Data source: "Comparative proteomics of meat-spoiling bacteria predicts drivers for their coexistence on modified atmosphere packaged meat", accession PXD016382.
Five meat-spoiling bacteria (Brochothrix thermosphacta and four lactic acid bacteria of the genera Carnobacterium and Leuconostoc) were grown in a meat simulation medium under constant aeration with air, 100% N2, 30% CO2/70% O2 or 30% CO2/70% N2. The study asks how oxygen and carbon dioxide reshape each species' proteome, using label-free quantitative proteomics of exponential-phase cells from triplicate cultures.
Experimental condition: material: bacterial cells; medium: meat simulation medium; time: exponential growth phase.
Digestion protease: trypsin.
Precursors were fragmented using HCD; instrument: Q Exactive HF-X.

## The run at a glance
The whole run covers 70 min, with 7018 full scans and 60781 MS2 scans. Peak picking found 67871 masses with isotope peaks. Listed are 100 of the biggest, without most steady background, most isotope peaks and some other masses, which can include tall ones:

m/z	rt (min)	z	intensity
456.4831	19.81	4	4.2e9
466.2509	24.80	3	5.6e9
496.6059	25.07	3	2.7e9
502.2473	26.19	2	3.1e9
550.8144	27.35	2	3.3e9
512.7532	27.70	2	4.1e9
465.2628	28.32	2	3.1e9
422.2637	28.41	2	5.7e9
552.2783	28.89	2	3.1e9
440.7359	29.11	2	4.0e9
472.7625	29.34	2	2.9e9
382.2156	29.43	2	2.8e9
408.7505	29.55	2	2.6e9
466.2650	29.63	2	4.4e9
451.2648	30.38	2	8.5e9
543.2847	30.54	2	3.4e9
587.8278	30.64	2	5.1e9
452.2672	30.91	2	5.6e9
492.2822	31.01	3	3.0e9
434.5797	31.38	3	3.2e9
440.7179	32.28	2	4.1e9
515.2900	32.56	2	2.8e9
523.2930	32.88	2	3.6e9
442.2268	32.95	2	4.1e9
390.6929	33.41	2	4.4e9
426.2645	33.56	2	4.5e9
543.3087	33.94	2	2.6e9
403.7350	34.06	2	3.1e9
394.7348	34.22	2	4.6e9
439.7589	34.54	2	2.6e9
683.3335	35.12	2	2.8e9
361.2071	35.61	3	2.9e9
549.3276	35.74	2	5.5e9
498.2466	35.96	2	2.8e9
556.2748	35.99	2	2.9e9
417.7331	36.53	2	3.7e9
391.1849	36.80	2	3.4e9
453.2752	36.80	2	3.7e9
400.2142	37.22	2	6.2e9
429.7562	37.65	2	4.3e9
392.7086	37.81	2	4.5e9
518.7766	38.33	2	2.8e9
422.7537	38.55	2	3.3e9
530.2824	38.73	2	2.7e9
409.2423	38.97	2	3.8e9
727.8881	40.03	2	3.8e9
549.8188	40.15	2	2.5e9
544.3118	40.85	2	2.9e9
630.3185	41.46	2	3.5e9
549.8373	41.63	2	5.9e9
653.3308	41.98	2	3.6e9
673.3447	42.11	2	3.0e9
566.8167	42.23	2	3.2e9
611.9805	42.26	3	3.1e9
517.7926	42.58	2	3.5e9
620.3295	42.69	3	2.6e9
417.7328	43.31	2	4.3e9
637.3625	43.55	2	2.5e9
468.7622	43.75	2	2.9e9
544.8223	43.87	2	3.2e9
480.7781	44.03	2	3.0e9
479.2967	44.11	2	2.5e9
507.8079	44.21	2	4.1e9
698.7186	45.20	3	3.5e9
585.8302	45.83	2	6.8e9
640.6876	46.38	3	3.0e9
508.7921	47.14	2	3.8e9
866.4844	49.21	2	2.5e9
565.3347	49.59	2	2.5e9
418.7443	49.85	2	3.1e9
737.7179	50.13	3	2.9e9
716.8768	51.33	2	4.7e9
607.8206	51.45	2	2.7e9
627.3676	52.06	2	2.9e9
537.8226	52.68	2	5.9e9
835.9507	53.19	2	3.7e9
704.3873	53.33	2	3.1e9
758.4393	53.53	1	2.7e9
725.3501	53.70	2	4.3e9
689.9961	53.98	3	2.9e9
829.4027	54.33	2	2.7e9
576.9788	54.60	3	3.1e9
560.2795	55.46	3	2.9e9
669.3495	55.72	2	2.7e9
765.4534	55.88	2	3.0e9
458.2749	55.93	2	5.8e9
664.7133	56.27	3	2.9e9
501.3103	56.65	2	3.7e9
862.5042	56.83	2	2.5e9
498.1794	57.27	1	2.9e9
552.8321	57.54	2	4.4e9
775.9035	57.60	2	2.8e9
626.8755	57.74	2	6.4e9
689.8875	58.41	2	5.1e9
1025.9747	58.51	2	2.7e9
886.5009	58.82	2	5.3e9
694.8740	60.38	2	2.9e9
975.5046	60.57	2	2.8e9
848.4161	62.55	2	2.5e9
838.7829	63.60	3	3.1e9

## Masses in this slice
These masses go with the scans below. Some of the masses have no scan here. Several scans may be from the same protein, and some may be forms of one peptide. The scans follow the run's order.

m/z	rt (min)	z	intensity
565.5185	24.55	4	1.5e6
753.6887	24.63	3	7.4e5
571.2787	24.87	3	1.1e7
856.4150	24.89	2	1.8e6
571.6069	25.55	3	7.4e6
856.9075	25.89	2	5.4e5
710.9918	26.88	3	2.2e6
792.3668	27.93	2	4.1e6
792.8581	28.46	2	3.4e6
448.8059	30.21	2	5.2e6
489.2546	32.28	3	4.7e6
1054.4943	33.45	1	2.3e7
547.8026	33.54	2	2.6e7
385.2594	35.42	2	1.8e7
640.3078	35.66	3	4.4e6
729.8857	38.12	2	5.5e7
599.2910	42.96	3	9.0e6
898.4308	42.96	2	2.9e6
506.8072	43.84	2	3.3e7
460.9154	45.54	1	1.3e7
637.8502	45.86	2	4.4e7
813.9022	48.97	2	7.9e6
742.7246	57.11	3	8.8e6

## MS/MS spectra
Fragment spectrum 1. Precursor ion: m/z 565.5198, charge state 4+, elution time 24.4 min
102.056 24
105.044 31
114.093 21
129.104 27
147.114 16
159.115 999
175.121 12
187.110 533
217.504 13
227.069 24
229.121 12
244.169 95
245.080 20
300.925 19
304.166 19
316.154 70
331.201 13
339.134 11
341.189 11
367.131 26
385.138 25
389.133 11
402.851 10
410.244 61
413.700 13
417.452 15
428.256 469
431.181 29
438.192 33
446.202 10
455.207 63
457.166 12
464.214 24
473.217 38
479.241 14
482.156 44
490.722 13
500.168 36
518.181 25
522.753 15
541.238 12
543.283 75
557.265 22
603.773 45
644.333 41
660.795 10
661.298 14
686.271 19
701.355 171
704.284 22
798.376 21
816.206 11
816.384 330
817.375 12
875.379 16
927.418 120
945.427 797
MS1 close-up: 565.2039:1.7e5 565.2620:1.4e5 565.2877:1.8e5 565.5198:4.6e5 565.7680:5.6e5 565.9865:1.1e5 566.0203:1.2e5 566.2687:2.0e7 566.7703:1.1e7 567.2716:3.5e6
Proposed sequence: KSNNNPNGLNPEDN(deam)GKTDSSR
Estimated probability: 0.65
Source protein: CamS family sex pheromone protein (KII88_06950, A0AB35G0G3), if the peptide is right
Fragment matches: 175.121 y1 | 464.214 y4 | 490.722 y9(2+) | 603.773 y11(2+) | 402.851 y11(3+) | 660.795 y12(2+) | 413.700 b8(2+) | 446.202 y4-18 | 541.238 b5-17 | 102.056 imm(E) | 661.298 y12(2+) iso1

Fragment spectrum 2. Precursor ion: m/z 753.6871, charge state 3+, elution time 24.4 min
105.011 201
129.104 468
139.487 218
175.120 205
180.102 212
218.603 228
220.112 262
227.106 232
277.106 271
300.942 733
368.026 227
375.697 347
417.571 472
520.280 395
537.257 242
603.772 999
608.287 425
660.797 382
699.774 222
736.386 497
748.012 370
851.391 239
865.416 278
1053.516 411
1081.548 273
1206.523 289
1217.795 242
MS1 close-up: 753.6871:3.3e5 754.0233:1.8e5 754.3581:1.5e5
Proposed sequence: KSNNNPNGLNPEDN(deam)GKTDSSR
Estimated probability: 0.40
Source protein: CamS family sex pheromone protein (KII88_06950, A0AB35G0G3), if the peptide is right
Fragment matches: 175.120 y1 | 375.697 y7(2+) | 865.416 y8 | 1206.523 y11 | 603.772 y11(2+) | 660.797 y12(2+) | 851.391 y16(2+) | 1053.516 b10 | 748.012 parent-17(3+)

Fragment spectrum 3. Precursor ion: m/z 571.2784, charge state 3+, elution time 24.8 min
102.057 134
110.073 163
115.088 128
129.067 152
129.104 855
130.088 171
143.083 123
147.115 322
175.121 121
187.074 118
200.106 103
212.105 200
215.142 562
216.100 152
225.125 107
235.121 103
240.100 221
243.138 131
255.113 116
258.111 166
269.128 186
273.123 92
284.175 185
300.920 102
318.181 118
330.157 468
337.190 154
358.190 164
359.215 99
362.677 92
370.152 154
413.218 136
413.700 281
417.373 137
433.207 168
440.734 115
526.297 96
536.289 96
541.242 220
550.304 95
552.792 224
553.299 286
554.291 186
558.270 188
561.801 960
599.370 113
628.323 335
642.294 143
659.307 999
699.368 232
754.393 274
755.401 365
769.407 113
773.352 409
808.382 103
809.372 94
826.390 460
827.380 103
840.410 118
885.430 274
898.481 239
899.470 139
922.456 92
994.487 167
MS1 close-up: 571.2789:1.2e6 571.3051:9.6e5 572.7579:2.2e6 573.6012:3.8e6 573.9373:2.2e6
Proposed sequence: KSNNNPNGLNPEDNGK
Estimated probability: 0.90
Source protein: CamS family sex pheromone protein (KII88_06950, A0AB35G0G3)
Fragment matches: 147.115 y1 | 318.181 y3 | 433.207 y4 | 659.307 y6 | 330.157 y6(2+) | 773.352 y7 | 558.270 b5 | 826.390 b8 | 413.700 b8(2+) | 129.104 y1-18 | 130.088 y1-17 | 541.242 b5-17 | 808.382 b8-18 | 922.456 b9-17 | 269.128 internal-PNG | 102.057 imm(E)

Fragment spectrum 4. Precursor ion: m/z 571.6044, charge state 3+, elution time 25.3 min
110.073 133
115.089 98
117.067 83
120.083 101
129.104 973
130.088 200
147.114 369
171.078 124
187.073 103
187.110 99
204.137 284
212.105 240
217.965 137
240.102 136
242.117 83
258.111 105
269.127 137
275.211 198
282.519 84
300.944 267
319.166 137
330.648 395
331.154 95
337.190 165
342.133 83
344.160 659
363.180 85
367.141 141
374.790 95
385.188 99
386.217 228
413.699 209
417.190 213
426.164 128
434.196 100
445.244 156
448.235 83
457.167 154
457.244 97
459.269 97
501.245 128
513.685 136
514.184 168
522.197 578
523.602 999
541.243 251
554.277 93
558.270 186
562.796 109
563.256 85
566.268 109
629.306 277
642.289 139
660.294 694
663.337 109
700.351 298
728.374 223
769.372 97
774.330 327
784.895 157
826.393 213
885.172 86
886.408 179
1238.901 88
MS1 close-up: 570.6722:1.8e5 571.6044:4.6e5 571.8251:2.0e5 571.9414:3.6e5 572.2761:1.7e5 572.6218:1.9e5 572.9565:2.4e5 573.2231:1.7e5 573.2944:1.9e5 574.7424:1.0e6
Against scan 3, the neutral mass is about 0.98 Da heavier. Shared peaks include scan 3's b5, b8, b8(2+) and y1. Moved by the same mass, divided by the ion's charge: scan 3's y3 to 319.166, y4 to 434.196, y6 to 660.294, y6(2+) to 330.648, y7 to 774.330.
Proposed sequence: KSNNNPNGLNPEDN(deam)GK
Estimated probability: 0.99
Source protein: CamS family sex pheromone protein (KII88_06950, A0AB35G0G3)
Fragment matches: 147.114 y1 | 204.137 y2 | 319.166 y3 | 434.196 y4 | 660.294 y6 | 330.648 y6(2+) | 774.330 y7 | 558.270 b5 | 769.372 b7 | 385.188 b7(2+) | 826.393 b8 | 413.699 b8(2+) | 129.104 y1-18 | 130.088 y1-17 | 187.110 y2-17 | 642.289 y6-18 | 541.243 b5-17 | 269.127 internal-PNG | 342.133 internal-PED | 514.184 internal-PEDN(deam)G

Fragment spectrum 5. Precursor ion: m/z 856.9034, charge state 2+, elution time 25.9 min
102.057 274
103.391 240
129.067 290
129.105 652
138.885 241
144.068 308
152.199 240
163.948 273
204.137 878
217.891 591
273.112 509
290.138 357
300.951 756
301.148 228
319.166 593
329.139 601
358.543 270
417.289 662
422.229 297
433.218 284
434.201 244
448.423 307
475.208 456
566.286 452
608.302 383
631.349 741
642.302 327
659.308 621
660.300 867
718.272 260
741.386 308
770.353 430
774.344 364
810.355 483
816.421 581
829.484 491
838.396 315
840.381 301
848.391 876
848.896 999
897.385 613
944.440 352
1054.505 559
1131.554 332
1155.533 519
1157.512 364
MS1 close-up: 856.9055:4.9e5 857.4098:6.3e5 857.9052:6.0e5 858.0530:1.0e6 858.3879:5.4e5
Proposed sequence: KSNNNPNGLNPEDN(deam)GK
Estimated probability: 0.50
Runners-up: KSNNNPNGLN(deam)PEDNGK - 0.20; KSNNNPN(deam)GLNPEDNGK - 0.05
Too few site-determining ions to place the modification firmly.
Source protein: CamS family sex pheromone protein (KII88_06950, A0AB35G0G3), if the peptide is right
Fragment matches for the leading candidate: 204.137 y2 | 319.166 y3 | 944.440 y9 | 1155.533 y11 | 301.148 y3-18 | 848.391 parent-17(2+) | 102.057 imm(E) | 848.896 parent-17(2+) iso1

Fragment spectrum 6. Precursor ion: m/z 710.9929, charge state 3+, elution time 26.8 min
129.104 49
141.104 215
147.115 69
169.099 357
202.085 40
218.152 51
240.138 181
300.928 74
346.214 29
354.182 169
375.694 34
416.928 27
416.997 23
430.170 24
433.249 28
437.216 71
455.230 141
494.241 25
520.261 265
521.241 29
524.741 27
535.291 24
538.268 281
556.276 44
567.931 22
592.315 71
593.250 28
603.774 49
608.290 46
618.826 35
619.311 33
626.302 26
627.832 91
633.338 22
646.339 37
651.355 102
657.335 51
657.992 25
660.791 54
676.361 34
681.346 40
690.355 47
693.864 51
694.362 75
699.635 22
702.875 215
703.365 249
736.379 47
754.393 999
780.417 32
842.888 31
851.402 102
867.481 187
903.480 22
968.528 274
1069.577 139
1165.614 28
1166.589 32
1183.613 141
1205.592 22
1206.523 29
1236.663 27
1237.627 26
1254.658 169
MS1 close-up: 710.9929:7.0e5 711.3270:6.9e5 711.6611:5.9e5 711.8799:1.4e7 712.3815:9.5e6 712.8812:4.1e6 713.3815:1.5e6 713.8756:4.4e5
Proposed sequence: SNNNPNGLNPEDN(deam)GKTDSSR
Estimated probability: 0.40
Source protein: CamS family sex pheromone protein (KII88_06950, A0AB35G0G3), if the peptide is right
Fragment matches: 375.694 y7(2+) | 1206.523 y11 | 603.774 y11(2+) | 660.791 y12(2+) | 851.402 y16(2+) | 202.085 b2 | 430.170 b4 | 842.888 y16-17(2+)

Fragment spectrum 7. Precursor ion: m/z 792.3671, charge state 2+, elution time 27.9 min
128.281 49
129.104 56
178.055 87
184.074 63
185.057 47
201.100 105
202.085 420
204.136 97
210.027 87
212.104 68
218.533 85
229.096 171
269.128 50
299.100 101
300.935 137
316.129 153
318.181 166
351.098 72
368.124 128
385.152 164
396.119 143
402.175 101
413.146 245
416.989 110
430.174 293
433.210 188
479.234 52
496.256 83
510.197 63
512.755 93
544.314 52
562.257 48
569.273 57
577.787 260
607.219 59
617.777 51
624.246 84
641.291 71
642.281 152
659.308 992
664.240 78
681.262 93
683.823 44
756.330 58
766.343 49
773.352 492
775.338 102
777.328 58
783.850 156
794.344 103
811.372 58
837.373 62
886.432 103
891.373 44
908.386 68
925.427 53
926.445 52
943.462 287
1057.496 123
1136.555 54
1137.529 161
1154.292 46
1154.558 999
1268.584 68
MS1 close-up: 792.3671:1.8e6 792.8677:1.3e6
Relative to scan 3, the neutral mass is about 128.09 Da lighter. Recurring here: that scan's y3, y4, y6 and y7. Moved by the same mass: scan 3's b5 to 430.174 (b4 here).
Proposed sequence: SNNNPNGLNPEDNGK
Estimated probability: 0.99
Source protein: CamS family sex pheromone protein (KII88_06950, A0AB35G0G3)
Fragment matches: 204.136 y2 | 318.181 y3 | 433.210 y4 | 562.257 y5 | 659.308 y6 | 773.352 y7 | 886.432 y8 | 943.462 y9 | 1057.496 y10 | 1154.558 y11 | 577.787 y11(2+) | 1268.584 y12 | 202.085 b2 | 316.129 b3 | 430.174 b4 | 811.372 b8 | 925.427 b9 | 129.104 y1-18 | 641.291 y6-18 | 642.281 y6-17 | 756.330 y7-17 | 926.445 y9-17 | 1136.555 y11-18 | 1137.529 y11-17 | 569.273 y11-17(2+) | 184.074 b2-18 | 185.057 b2-17 | 299.100 b3-17 | 413.146 b4-17 | 510.197 b5-17 | 624.246 b6-17 | 681.262 b7-17 | 794.344 b8-17 | 908.386 b9-17 | 783.850 parent-17(2+) | 201.100 internal-NN-28 | 212.104 internal-NP | 229.096 internal-NN | 269.128 internal-PNG | 496.256 internal-PNGLN

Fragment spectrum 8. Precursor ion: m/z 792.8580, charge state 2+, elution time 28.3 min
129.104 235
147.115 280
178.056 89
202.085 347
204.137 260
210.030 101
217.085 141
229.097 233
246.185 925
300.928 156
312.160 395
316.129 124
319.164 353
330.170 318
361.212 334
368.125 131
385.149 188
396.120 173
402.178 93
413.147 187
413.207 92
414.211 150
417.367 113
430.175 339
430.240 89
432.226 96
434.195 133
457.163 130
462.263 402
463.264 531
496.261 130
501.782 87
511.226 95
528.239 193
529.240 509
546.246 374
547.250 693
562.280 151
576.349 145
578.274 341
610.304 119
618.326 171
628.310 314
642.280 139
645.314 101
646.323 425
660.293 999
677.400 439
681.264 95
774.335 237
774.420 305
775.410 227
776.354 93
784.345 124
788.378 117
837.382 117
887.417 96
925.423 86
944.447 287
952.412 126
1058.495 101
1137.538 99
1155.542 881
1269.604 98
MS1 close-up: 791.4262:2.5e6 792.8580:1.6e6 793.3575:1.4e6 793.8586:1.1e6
Against scan 7, this peptide measures about 0.98 Da heavier. The peaks in common include that scan's b2, b3, b4, b9 and y2. Shifted by that mass: that scan's y3 to 319.164, y4 to 434.195, y6 to 660.293, y7 to 774.335, y8 to 887.417.
Proposed sequence: SNNNPNGLNPEDN(deam)GK
Estimated probability: 0.99
Source protein: CamS family sex pheromone protein (KII88_06950, A0AB35G0G3)
Fragment matches: 147.115 y1 | 204.137 y2 | 319.164 y3 | 434.195 y4 | 660.293 y6 | 774.335 y7 | 887.417 y8 | 944.447 y9 | 1058.495 y10 | 1155.542 y11 | 578.274 y11(2+) | 202.085 b2 | 316.129 b3 | 430.175 b4 | 925.423 b9 | 129.104 y1-18 | 642.280 y6-18 | 1137.538 y11-18 | 413.147 b4-17 | 681.264 b7-17 | 402.178 a4 | 784.345 parent-17(2+) | 457.163 internal-PEDN(deam) | 496.261 internal-PNGLN

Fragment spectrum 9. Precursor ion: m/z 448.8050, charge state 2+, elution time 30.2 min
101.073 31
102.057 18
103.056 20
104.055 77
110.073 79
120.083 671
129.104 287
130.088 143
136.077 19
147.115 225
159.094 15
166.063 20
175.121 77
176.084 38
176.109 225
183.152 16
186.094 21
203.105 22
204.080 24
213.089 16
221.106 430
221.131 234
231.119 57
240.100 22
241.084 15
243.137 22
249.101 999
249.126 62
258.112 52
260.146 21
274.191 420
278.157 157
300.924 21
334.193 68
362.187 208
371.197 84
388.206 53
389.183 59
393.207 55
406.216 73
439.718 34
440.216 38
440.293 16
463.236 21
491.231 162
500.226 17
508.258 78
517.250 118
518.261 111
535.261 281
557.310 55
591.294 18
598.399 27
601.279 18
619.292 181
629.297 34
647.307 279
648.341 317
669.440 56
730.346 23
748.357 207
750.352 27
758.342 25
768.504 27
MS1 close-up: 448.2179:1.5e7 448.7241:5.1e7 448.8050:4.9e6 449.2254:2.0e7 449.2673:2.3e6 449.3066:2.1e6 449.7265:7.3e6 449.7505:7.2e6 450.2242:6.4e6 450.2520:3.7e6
Proposed sequence: KVAPQIIK
Estimated probability: 0.90
Source protein: CamS family sex pheromone protein (KII88_06950, A0AB35G0G3)
Fragment matches: 147.115 y1 | 598.399 y5 | 669.440 y6 | 768.504 y7 | 130.088 y1-17 | 440.293 parent-17(2+)

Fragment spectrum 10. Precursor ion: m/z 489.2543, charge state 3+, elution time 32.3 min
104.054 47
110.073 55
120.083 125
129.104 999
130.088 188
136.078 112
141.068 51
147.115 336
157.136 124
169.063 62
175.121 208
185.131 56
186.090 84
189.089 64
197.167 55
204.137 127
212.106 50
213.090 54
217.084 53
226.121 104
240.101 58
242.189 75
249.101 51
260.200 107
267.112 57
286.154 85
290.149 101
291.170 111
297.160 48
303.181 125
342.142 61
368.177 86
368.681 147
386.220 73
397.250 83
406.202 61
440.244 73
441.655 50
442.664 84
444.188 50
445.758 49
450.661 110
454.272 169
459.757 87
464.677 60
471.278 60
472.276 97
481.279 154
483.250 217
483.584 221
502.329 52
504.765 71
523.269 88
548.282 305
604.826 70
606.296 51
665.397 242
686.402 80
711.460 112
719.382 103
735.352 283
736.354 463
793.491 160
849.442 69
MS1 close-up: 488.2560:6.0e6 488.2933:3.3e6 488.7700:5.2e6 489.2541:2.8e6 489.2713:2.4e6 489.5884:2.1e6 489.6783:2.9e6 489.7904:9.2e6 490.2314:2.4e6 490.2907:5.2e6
Proposed sequence: QEISEADRVAYGK
Estimated probability: 0.99
Source protein: CamS family sex pheromone protein (KII88_06950, A0AB35G0G3)
Fragment matches: 147.115 y1 | 204.137 y2 | 440.244 y8(2+) | 504.765 y9(2+) | 548.282 y10(2+) | 604.826 y11(2+) | 129.104 y1-18 | 130.088 y1-17 | 240.101 b2-18 | 483.250 parent-18(3+) | 136.078 imm(Y) | 483.584 parent-18(3+) iso1

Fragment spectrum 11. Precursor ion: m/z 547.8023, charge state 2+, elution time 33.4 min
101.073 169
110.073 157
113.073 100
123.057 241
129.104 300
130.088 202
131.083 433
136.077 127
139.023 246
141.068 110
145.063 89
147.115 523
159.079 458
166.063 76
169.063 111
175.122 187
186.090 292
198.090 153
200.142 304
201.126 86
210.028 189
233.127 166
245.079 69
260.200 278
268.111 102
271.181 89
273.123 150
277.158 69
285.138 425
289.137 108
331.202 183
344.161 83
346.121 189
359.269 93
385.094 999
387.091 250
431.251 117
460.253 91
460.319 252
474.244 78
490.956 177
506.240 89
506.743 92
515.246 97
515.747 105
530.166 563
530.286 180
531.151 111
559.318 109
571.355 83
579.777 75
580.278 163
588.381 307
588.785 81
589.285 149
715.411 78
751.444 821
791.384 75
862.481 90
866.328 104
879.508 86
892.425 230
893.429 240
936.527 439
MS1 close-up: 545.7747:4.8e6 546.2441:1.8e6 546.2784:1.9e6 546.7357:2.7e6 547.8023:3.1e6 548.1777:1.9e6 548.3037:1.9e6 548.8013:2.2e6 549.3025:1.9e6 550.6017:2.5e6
Proposed sequence: ASGQYQTVIK
Estimated probability: 0.99
Source protein: CamS family sex pheromone protein (KII88_06950, A0AB35G0G3)
Fragment matches: 147.115 y1 | 260.200 y2 | 359.269 y3 | 460.319 y4 | 588.381 y5 | 751.444 y6 | 879.508 y7 | 936.527 y8 | 159.079 b2 | 344.161 b4 | 129.104 y1-18 | 130.088 y1-17 | 571.355 y5-17 | 862.481 y7-17 | 431.251 y7-18(2+) | 460.253 y8-17(2+) | 141.068 b2-18 | 198.090 b3-18 | 131.083 a2 | 273.123 internal-SGQ | 101.073 imm(Q) | 136.077 imm(Y)

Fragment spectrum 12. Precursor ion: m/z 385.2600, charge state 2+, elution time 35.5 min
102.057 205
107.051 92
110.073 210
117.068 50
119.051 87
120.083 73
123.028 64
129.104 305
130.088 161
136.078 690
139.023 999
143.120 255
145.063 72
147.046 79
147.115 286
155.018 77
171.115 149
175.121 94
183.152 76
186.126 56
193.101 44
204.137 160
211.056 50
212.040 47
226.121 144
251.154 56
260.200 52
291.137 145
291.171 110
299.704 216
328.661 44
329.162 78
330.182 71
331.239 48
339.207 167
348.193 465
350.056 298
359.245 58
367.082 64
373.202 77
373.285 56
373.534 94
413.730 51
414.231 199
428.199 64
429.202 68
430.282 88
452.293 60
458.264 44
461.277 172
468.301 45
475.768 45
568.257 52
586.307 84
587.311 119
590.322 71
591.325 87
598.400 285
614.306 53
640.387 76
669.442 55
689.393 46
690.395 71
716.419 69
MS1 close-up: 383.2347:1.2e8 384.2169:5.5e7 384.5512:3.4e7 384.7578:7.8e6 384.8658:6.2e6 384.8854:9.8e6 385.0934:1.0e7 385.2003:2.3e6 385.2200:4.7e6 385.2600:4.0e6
Proposed sequence: VAPQIIK picked at isotope +1
Estimated probability: 0.98
Source protein: CamS family sex pheromone protein (KII88_06950, A0AB35G0G3)
Fragment matches: 147.115 y1 | 260.200 y2 | 373.285 y3 | 598.400 y5 | 299.704 y5(2+) | 669.442 y6 | 171.115 b2 | 129.104 y1-18 | 130.088 y1-17 | 143.120 a2

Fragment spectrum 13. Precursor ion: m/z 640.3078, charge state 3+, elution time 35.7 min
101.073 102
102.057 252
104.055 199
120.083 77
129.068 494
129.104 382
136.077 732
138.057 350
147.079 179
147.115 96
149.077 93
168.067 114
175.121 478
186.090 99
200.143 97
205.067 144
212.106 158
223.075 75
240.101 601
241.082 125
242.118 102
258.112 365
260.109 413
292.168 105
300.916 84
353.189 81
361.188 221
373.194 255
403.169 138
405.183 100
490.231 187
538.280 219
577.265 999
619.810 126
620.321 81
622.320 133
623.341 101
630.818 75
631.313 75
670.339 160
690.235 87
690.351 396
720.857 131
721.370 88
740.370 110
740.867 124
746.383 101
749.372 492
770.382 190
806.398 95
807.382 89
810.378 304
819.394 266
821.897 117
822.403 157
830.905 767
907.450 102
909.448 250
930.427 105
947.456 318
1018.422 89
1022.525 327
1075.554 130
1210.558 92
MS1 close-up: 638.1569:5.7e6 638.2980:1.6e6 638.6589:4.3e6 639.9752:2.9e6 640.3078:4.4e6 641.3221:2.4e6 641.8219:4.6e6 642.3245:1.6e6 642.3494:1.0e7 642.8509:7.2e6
Proposed sequence: EQYGTTYKQEISEADR picked at isotope +1
Estimated probability: 0.99
Source protein: CamS family sex pheromone protein (KII88_06950, A0AB35G0G3)
Fragment matches: 175.121 y1 | 361.188 y3 | 490.231 y4 | 577.265 y5 | 690.351 y6 | 819.394 y7 | 947.456 y8 | 1075.554 y9 | 538.280 y9(2+) | 619.810 y10(2+) | 670.339 y11(2+) | 720.857 y12(2+) | 749.372 y13(2+) | 830.905 y14(2+) | 258.112 b2 | 930.427 y8-17 | 740.370 y13-18(2+) | 821.897 y14-18(2+) | 240.101 b2-18 | 241.082 b2-17 | 403.169 b3-18 | 1210.558 b10-18 | 102.057 a1 | 292.168 internal-YK | 101.073 imm(Q) | 136.077 imm(Y) | 740.867 y13-18(2+) iso1 | 822.403 y14-18(2+) iso1

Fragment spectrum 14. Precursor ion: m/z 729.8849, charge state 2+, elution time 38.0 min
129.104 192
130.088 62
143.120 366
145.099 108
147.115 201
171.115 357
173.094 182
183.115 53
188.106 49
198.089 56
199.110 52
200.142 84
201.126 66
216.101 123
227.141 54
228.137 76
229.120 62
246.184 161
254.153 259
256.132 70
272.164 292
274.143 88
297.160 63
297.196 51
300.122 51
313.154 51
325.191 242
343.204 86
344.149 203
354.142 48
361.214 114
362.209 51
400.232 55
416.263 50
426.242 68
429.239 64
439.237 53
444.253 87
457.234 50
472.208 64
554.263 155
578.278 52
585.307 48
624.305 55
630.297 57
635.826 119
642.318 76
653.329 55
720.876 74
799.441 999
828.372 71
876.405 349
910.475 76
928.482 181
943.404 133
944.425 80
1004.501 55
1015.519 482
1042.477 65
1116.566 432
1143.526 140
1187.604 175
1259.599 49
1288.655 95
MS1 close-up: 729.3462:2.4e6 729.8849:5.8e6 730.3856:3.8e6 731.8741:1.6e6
Proposed sequence: GITATSEPNNLDVK
Estimated probability: 0.99
Source protein: CamS family sex pheromone protein (KII88_06950, A0AB35G0G3)
Fragment matches: 147.115 y1 | 246.184 y2 | 361.214 y3 | 799.441 y7 | 928.482 y8 | 1015.519 y9 | 1116.566 y10 | 1187.604 y11 | 1288.655 y12 | 171.115 b2 | 272.164 b3 | 343.204 b4 | 444.253 b5 | 129.104 y1-18 | 130.088 y1-17 | 910.475 y8-18 | 635.826 y12-18(2+) | 254.153 b3-18 | 325.191 b4-18 | 426.242 b5-18 | 642.318 b7-18 | 143.120 a2 | 720.876 parent-18(2+) | 145.099 internal-TA-28 | 173.094 internal-TA | 200.142 internal-NL-28 | 201.126 internal-LD-28 | 228.137 internal-NL | 229.120 internal-LD | 256.132 internal-TAT-18 | 274.143 internal-TAT | 439.237 internal-PNNL | 554.263 internal-PNNLD | 653.329 internal-PNNLDV
Another precursor seems to contribute: NTVTVDSYGSGMAR/2 at m/z 729.35, with 216.101 b2 | 578.278 y6 | 828.372 y8 | 943.404 y9 | 1042.477 y10 | 1143.526 y11

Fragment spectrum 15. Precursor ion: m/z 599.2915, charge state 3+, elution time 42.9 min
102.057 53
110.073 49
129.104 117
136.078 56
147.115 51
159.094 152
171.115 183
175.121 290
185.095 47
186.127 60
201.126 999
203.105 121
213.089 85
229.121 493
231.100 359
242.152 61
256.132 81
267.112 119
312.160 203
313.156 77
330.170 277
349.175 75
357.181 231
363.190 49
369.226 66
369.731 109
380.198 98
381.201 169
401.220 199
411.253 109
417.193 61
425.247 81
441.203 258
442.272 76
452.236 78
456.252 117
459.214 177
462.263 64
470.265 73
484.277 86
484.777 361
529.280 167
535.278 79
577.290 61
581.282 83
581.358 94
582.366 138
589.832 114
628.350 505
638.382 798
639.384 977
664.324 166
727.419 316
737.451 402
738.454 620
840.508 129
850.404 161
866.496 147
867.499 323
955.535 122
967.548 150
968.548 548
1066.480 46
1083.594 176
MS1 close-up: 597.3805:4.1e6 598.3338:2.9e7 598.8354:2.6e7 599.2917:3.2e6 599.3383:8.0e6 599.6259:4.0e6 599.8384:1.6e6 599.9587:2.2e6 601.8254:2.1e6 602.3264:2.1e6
Proposed sequence: SKQGTDLSEWSDISDK
Estimated probability: 0.90
Source protein: CamS family sex pheromone protein (KII88_06950, A0AB35G0G3)
Fragment matches: 147.115 y1 | 349.175 y3 | 462.263 y4 | 577.290 y5 | 664.324 y6 | 850.404 y7 | 1066.480 y9 | 401.220 b4 | 129.104 y1-18 | 417.193 y7-17(2+) | 581.282 y10-18(2+) | 357.181 b7-17(2+) | 102.057 imm(E) | 159.094 imm(W)
Another precursor seems to contribute: IGADLVVQPER/2 at m/z 598.84, with 171.115 b2 | 175.121 y1 | 242.152 b3 | 470.265 b5 | 529.280 y4 | 628.350 y5 | 727.419 y6 | 840.508 y7 | 955.535 y8 | 1083.594 y10

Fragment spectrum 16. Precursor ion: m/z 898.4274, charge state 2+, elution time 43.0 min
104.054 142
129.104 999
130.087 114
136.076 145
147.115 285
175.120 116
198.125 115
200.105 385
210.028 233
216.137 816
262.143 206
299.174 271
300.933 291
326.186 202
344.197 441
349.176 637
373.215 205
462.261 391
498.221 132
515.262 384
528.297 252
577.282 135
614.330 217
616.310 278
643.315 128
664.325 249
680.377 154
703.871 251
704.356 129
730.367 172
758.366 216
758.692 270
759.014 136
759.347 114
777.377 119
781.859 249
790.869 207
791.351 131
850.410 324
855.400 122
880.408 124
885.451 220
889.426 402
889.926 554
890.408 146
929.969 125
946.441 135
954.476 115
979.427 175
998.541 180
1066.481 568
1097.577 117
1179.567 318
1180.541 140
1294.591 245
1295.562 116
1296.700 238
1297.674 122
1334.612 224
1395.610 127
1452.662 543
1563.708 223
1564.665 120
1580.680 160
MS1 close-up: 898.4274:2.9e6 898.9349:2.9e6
Same neutral mass as scan 15, in a different charge state and at about the same time. Shared peaks include that scan's y1, y3, y4, y5, y6, y7 and y9.
Proposed sequence: SKQGTDLSEWSDISDK
Estimated probability: 0.90
Source protein: CamS family sex pheromone protein (KII88_06950, A0AB35G0G3)
Fragment matches: 147.115 y1 | 262.143 y2 | 349.176 y3 | 462.261 y4 | 577.282 y5 | 664.325 y6 | 850.410 y7 | 1066.481 y9 | 1179.567 y10 | 1294.591 y11 | 1452.662 y13 | 790.869 y14(2+) | 216.137 b2 | 344.197 b3 | 730.367 b7 | 946.441 b9 | 1334.612 b12 | 129.104 y1-18 | 130.087 y1-17 | 1563.708 y14-17 | 781.859 y14-18(2+) | 198.125 b2-18 | 326.186 b3-18 | 759.347 b14-17(2+) | 889.426 parent-18(2+) | 889.926 parent-17(2+)

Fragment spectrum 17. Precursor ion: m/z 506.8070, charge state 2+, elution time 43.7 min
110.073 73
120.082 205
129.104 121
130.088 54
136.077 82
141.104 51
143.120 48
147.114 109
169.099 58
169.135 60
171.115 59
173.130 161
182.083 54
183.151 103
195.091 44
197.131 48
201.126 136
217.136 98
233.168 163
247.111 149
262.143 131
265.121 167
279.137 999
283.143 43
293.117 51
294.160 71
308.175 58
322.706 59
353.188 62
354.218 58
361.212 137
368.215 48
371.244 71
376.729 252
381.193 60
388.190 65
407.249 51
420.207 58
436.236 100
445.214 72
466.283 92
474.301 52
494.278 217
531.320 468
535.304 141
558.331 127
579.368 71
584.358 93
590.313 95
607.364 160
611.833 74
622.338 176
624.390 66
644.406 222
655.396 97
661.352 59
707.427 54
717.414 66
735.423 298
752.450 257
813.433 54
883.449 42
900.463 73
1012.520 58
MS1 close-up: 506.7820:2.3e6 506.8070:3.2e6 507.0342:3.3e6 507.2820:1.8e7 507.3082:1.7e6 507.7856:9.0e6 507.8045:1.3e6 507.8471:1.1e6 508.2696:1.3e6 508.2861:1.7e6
Proposed sequence: FLPANVPVR
Estimated probability: 0.99
Source protein: CamS family sex pheromone protein (KII88_06950, A0AB35G0G3)
Fragment matches: 371.244 y3 | 584.358 y5 | 655.396 y6 | 752.450 y7 | 376.729 y7(2+) | 354.218 y3-17 | 735.423 y7-17 | 368.215 y7-17(2+) | 233.168 a2 | 283.143 internal-PAN | 120.082 imm(F)

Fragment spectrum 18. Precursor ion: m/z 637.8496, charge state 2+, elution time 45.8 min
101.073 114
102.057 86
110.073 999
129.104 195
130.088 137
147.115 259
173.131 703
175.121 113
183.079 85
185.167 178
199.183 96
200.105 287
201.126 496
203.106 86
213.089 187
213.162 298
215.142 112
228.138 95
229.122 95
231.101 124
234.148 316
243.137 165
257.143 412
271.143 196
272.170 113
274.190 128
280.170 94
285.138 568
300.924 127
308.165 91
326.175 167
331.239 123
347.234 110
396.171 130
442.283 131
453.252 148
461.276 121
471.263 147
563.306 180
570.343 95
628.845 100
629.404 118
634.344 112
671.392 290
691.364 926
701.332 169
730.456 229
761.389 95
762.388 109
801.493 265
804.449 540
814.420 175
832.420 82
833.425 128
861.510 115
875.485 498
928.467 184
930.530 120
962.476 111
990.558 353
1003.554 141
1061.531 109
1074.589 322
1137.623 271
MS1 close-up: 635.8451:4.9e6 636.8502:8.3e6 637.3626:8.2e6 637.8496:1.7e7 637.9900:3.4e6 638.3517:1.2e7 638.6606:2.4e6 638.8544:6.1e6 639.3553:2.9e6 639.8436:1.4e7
Proposed sequence: HFESSLLNLSK
Estimated probability: 0.99
Source protein: CamS family sex pheromone protein (KII88_06950, A0AB35G0G3)
Fragment matches: 147.115 y1 | 234.148 y2 | 347.234 y3 | 461.276 y4 | 861.510 y8 | 990.558 y9 | 1137.623 y10 | 285.138 b2 | 701.332 b6 | 814.420 b7 | 928.467 b8 | 129.104 y1-18 | 130.088 y1-17 | 396.171 b3-18 | 257.143 a2 | 628.845 parent-18(2+) | 102.057 imm(E) | 110.073 imm(H)

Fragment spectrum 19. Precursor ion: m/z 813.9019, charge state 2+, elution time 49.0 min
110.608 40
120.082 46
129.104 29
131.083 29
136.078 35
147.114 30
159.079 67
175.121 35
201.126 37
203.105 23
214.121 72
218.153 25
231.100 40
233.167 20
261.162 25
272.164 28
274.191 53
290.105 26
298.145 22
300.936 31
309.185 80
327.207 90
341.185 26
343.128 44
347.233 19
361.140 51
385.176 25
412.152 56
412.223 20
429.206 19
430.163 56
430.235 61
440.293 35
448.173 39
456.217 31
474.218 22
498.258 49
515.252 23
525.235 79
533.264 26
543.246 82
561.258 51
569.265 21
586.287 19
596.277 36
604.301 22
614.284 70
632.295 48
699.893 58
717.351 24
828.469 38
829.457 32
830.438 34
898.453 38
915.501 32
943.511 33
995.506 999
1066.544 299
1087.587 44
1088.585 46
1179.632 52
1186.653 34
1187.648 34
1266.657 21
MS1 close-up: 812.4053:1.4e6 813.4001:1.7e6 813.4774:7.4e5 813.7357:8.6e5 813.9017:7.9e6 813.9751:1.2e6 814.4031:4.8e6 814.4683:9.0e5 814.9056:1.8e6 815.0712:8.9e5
Proposed sequence: SASDSLAPGGFYAEVR
Estimated probability: 0.99
Source protein: CamS family sex pheromone protein (KII88_06950, A0AB35G0G3)
Fragment matches: 175.121 y1 | 274.191 y2 | 898.453 y8 | 995.506 y9 | 498.258 y9(2+) | 1066.544 y10 | 1179.632 y11 | 1266.657 y12 | 159.079 b2 | 361.140 b4 | 448.173 b5 | 561.258 b6 | 632.295 b7 | 343.128 b4-18 | 430.163 b5-18 | 543.246 b6-18 | 614.284 b7-18 | 131.083 a2 | 533.264 a6 | 604.301 a7 | 201.126 internal-SL | 272.164 internal-SLA | 120.082 imm(F) | 136.078 imm(Y)

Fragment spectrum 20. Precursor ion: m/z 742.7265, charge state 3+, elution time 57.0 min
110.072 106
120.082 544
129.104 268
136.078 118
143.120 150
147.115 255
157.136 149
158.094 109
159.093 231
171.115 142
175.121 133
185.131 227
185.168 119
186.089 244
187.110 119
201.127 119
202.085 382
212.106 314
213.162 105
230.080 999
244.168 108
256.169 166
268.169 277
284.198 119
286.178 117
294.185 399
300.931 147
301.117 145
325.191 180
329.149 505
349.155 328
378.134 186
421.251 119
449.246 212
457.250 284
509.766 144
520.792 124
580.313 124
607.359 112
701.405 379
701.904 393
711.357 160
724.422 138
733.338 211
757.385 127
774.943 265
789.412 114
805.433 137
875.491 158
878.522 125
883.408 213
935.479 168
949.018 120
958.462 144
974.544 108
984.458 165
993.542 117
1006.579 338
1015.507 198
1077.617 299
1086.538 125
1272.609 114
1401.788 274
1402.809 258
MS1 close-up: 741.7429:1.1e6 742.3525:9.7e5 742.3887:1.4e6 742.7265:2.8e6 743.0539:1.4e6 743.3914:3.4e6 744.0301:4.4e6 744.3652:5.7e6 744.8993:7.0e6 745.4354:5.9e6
Proposed sequence: NDVSNFFPNIAGATAVANFKK picked at isotope +1
Estimated probability: 0.90
Source protein: CamS family sex pheromone protein (KII88_06950, A0AB35G0G3)
Fragment matches: 147.115 y1 | 607.359 y5 | 878.522 y8 | 1006.579 y10 | 1077.617 y11 | 1401.788 y14 | 701.405 y14(2+) | 774.943 y15(2+) | 949.018 y18(2+) | 230.080 b2 | 329.149 b3 | 129.104 y1-18 | 202.085 a2 | 325.191 internal-PNI | 349.155 internal-SNF | 120.082 imm(F) | 701.904 y14(2+) iso1

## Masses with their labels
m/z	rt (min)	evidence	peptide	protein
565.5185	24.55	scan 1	KSNNNPNGLNPEDN(deam)GKTDSSR (uncertain)	CamS family sex pheromone protein (A0AB35G0G3), if the peptide is right
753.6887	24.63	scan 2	KSNNNPNGLNPEDN(deam)GKTDSSR (only a guess)	CamS family sex pheromone protein (A0AB35G0G3), if the peptide is right
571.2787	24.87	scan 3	KSNNNPNGLNPEDNGK	CamS family sex pheromone protein (A0AB35G0G3)
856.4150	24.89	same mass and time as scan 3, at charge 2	KSNNNPNGLNPEDNGK	CamS family sex pheromone protein (A0AB35G0G3)
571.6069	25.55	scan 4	KSNNNPNGLNPEDN(deam)GK	CamS family sex pheromone protein (A0AB35G0G3)
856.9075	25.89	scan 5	KSNNNPNGLNPEDN(deam)GK (uncertain)	CamS family sex pheromone protein (A0AB35G0G3), if the peptide is right
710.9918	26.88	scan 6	SNNNPNGLNPEDN(deam)GKTDSSR (only a guess)	CamS family sex pheromone protein (A0AB35G0G3), if the peptide is right
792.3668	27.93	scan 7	SNNNPNGLNPEDNGK	CamS family sex pheromone protein (A0AB35G0G3)
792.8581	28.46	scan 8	SNNNPNGLNPEDN(deam)GK	CamS family sex pheromone protein (A0AB35G0G3)
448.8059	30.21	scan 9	KVAPQIIK	CamS family sex pheromone protein (A0AB35G0G3)
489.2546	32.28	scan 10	QEISEADRVAYGK	CamS family sex pheromone protein (A0AB35G0G3)
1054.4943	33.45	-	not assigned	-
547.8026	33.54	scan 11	ASGQYQTVIK	CamS family sex pheromone protein (A0AB35G0G3)
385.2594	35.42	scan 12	VAPQIIK picked at isotope +1	CamS family sex pheromone protein (A0AB35G0G3)
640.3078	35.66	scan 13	EQYGTTYKQEISEADR picked at isotope +1	CamS family sex pheromone protein (A0AB35G0G3)
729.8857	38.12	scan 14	GITATSEPNNLDVK	CamS family sex pheromone protein (A0AB35G0G3)
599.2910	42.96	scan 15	SKQGTDLSEWSDISDK	CamS family sex pheromone protein (A0AB35G0G3)
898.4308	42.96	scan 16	SKQGTDLSEWSDISDK	CamS family sex pheromone protein (A0AB35G0G3)
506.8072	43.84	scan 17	FLPANVPVR	CamS family sex pheromone protein (A0AB35G0G3)
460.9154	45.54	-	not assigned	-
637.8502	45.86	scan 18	HFESSLLNLSK	CamS family sex pheromone protein (A0AB35G0G3)
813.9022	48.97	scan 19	SASDSLAPGGFYAEVR	CamS family sex pheromone protein (A0AB35G0G3)
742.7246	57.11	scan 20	NDVSNFFPNIAGATAVANFKK picked at isotope +1	CamS family sex pheromone protein (A0AB35G0G3)

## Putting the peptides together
- Scans 3, 4, 7, 8, 9, 10, 11, 12, 13, 14, 15, 16, 17, 18, 19 and 20: 13 peptides of CamS family sex pheromone protein (KII88_06950, A0AB35G0G3). These scans cover residues 49-58, 69-93, 121-136, 182-210, 232-263, 290-310 and 344-352 of its 380 residues. Scans 1, 2, 5 and 6 may belong here too.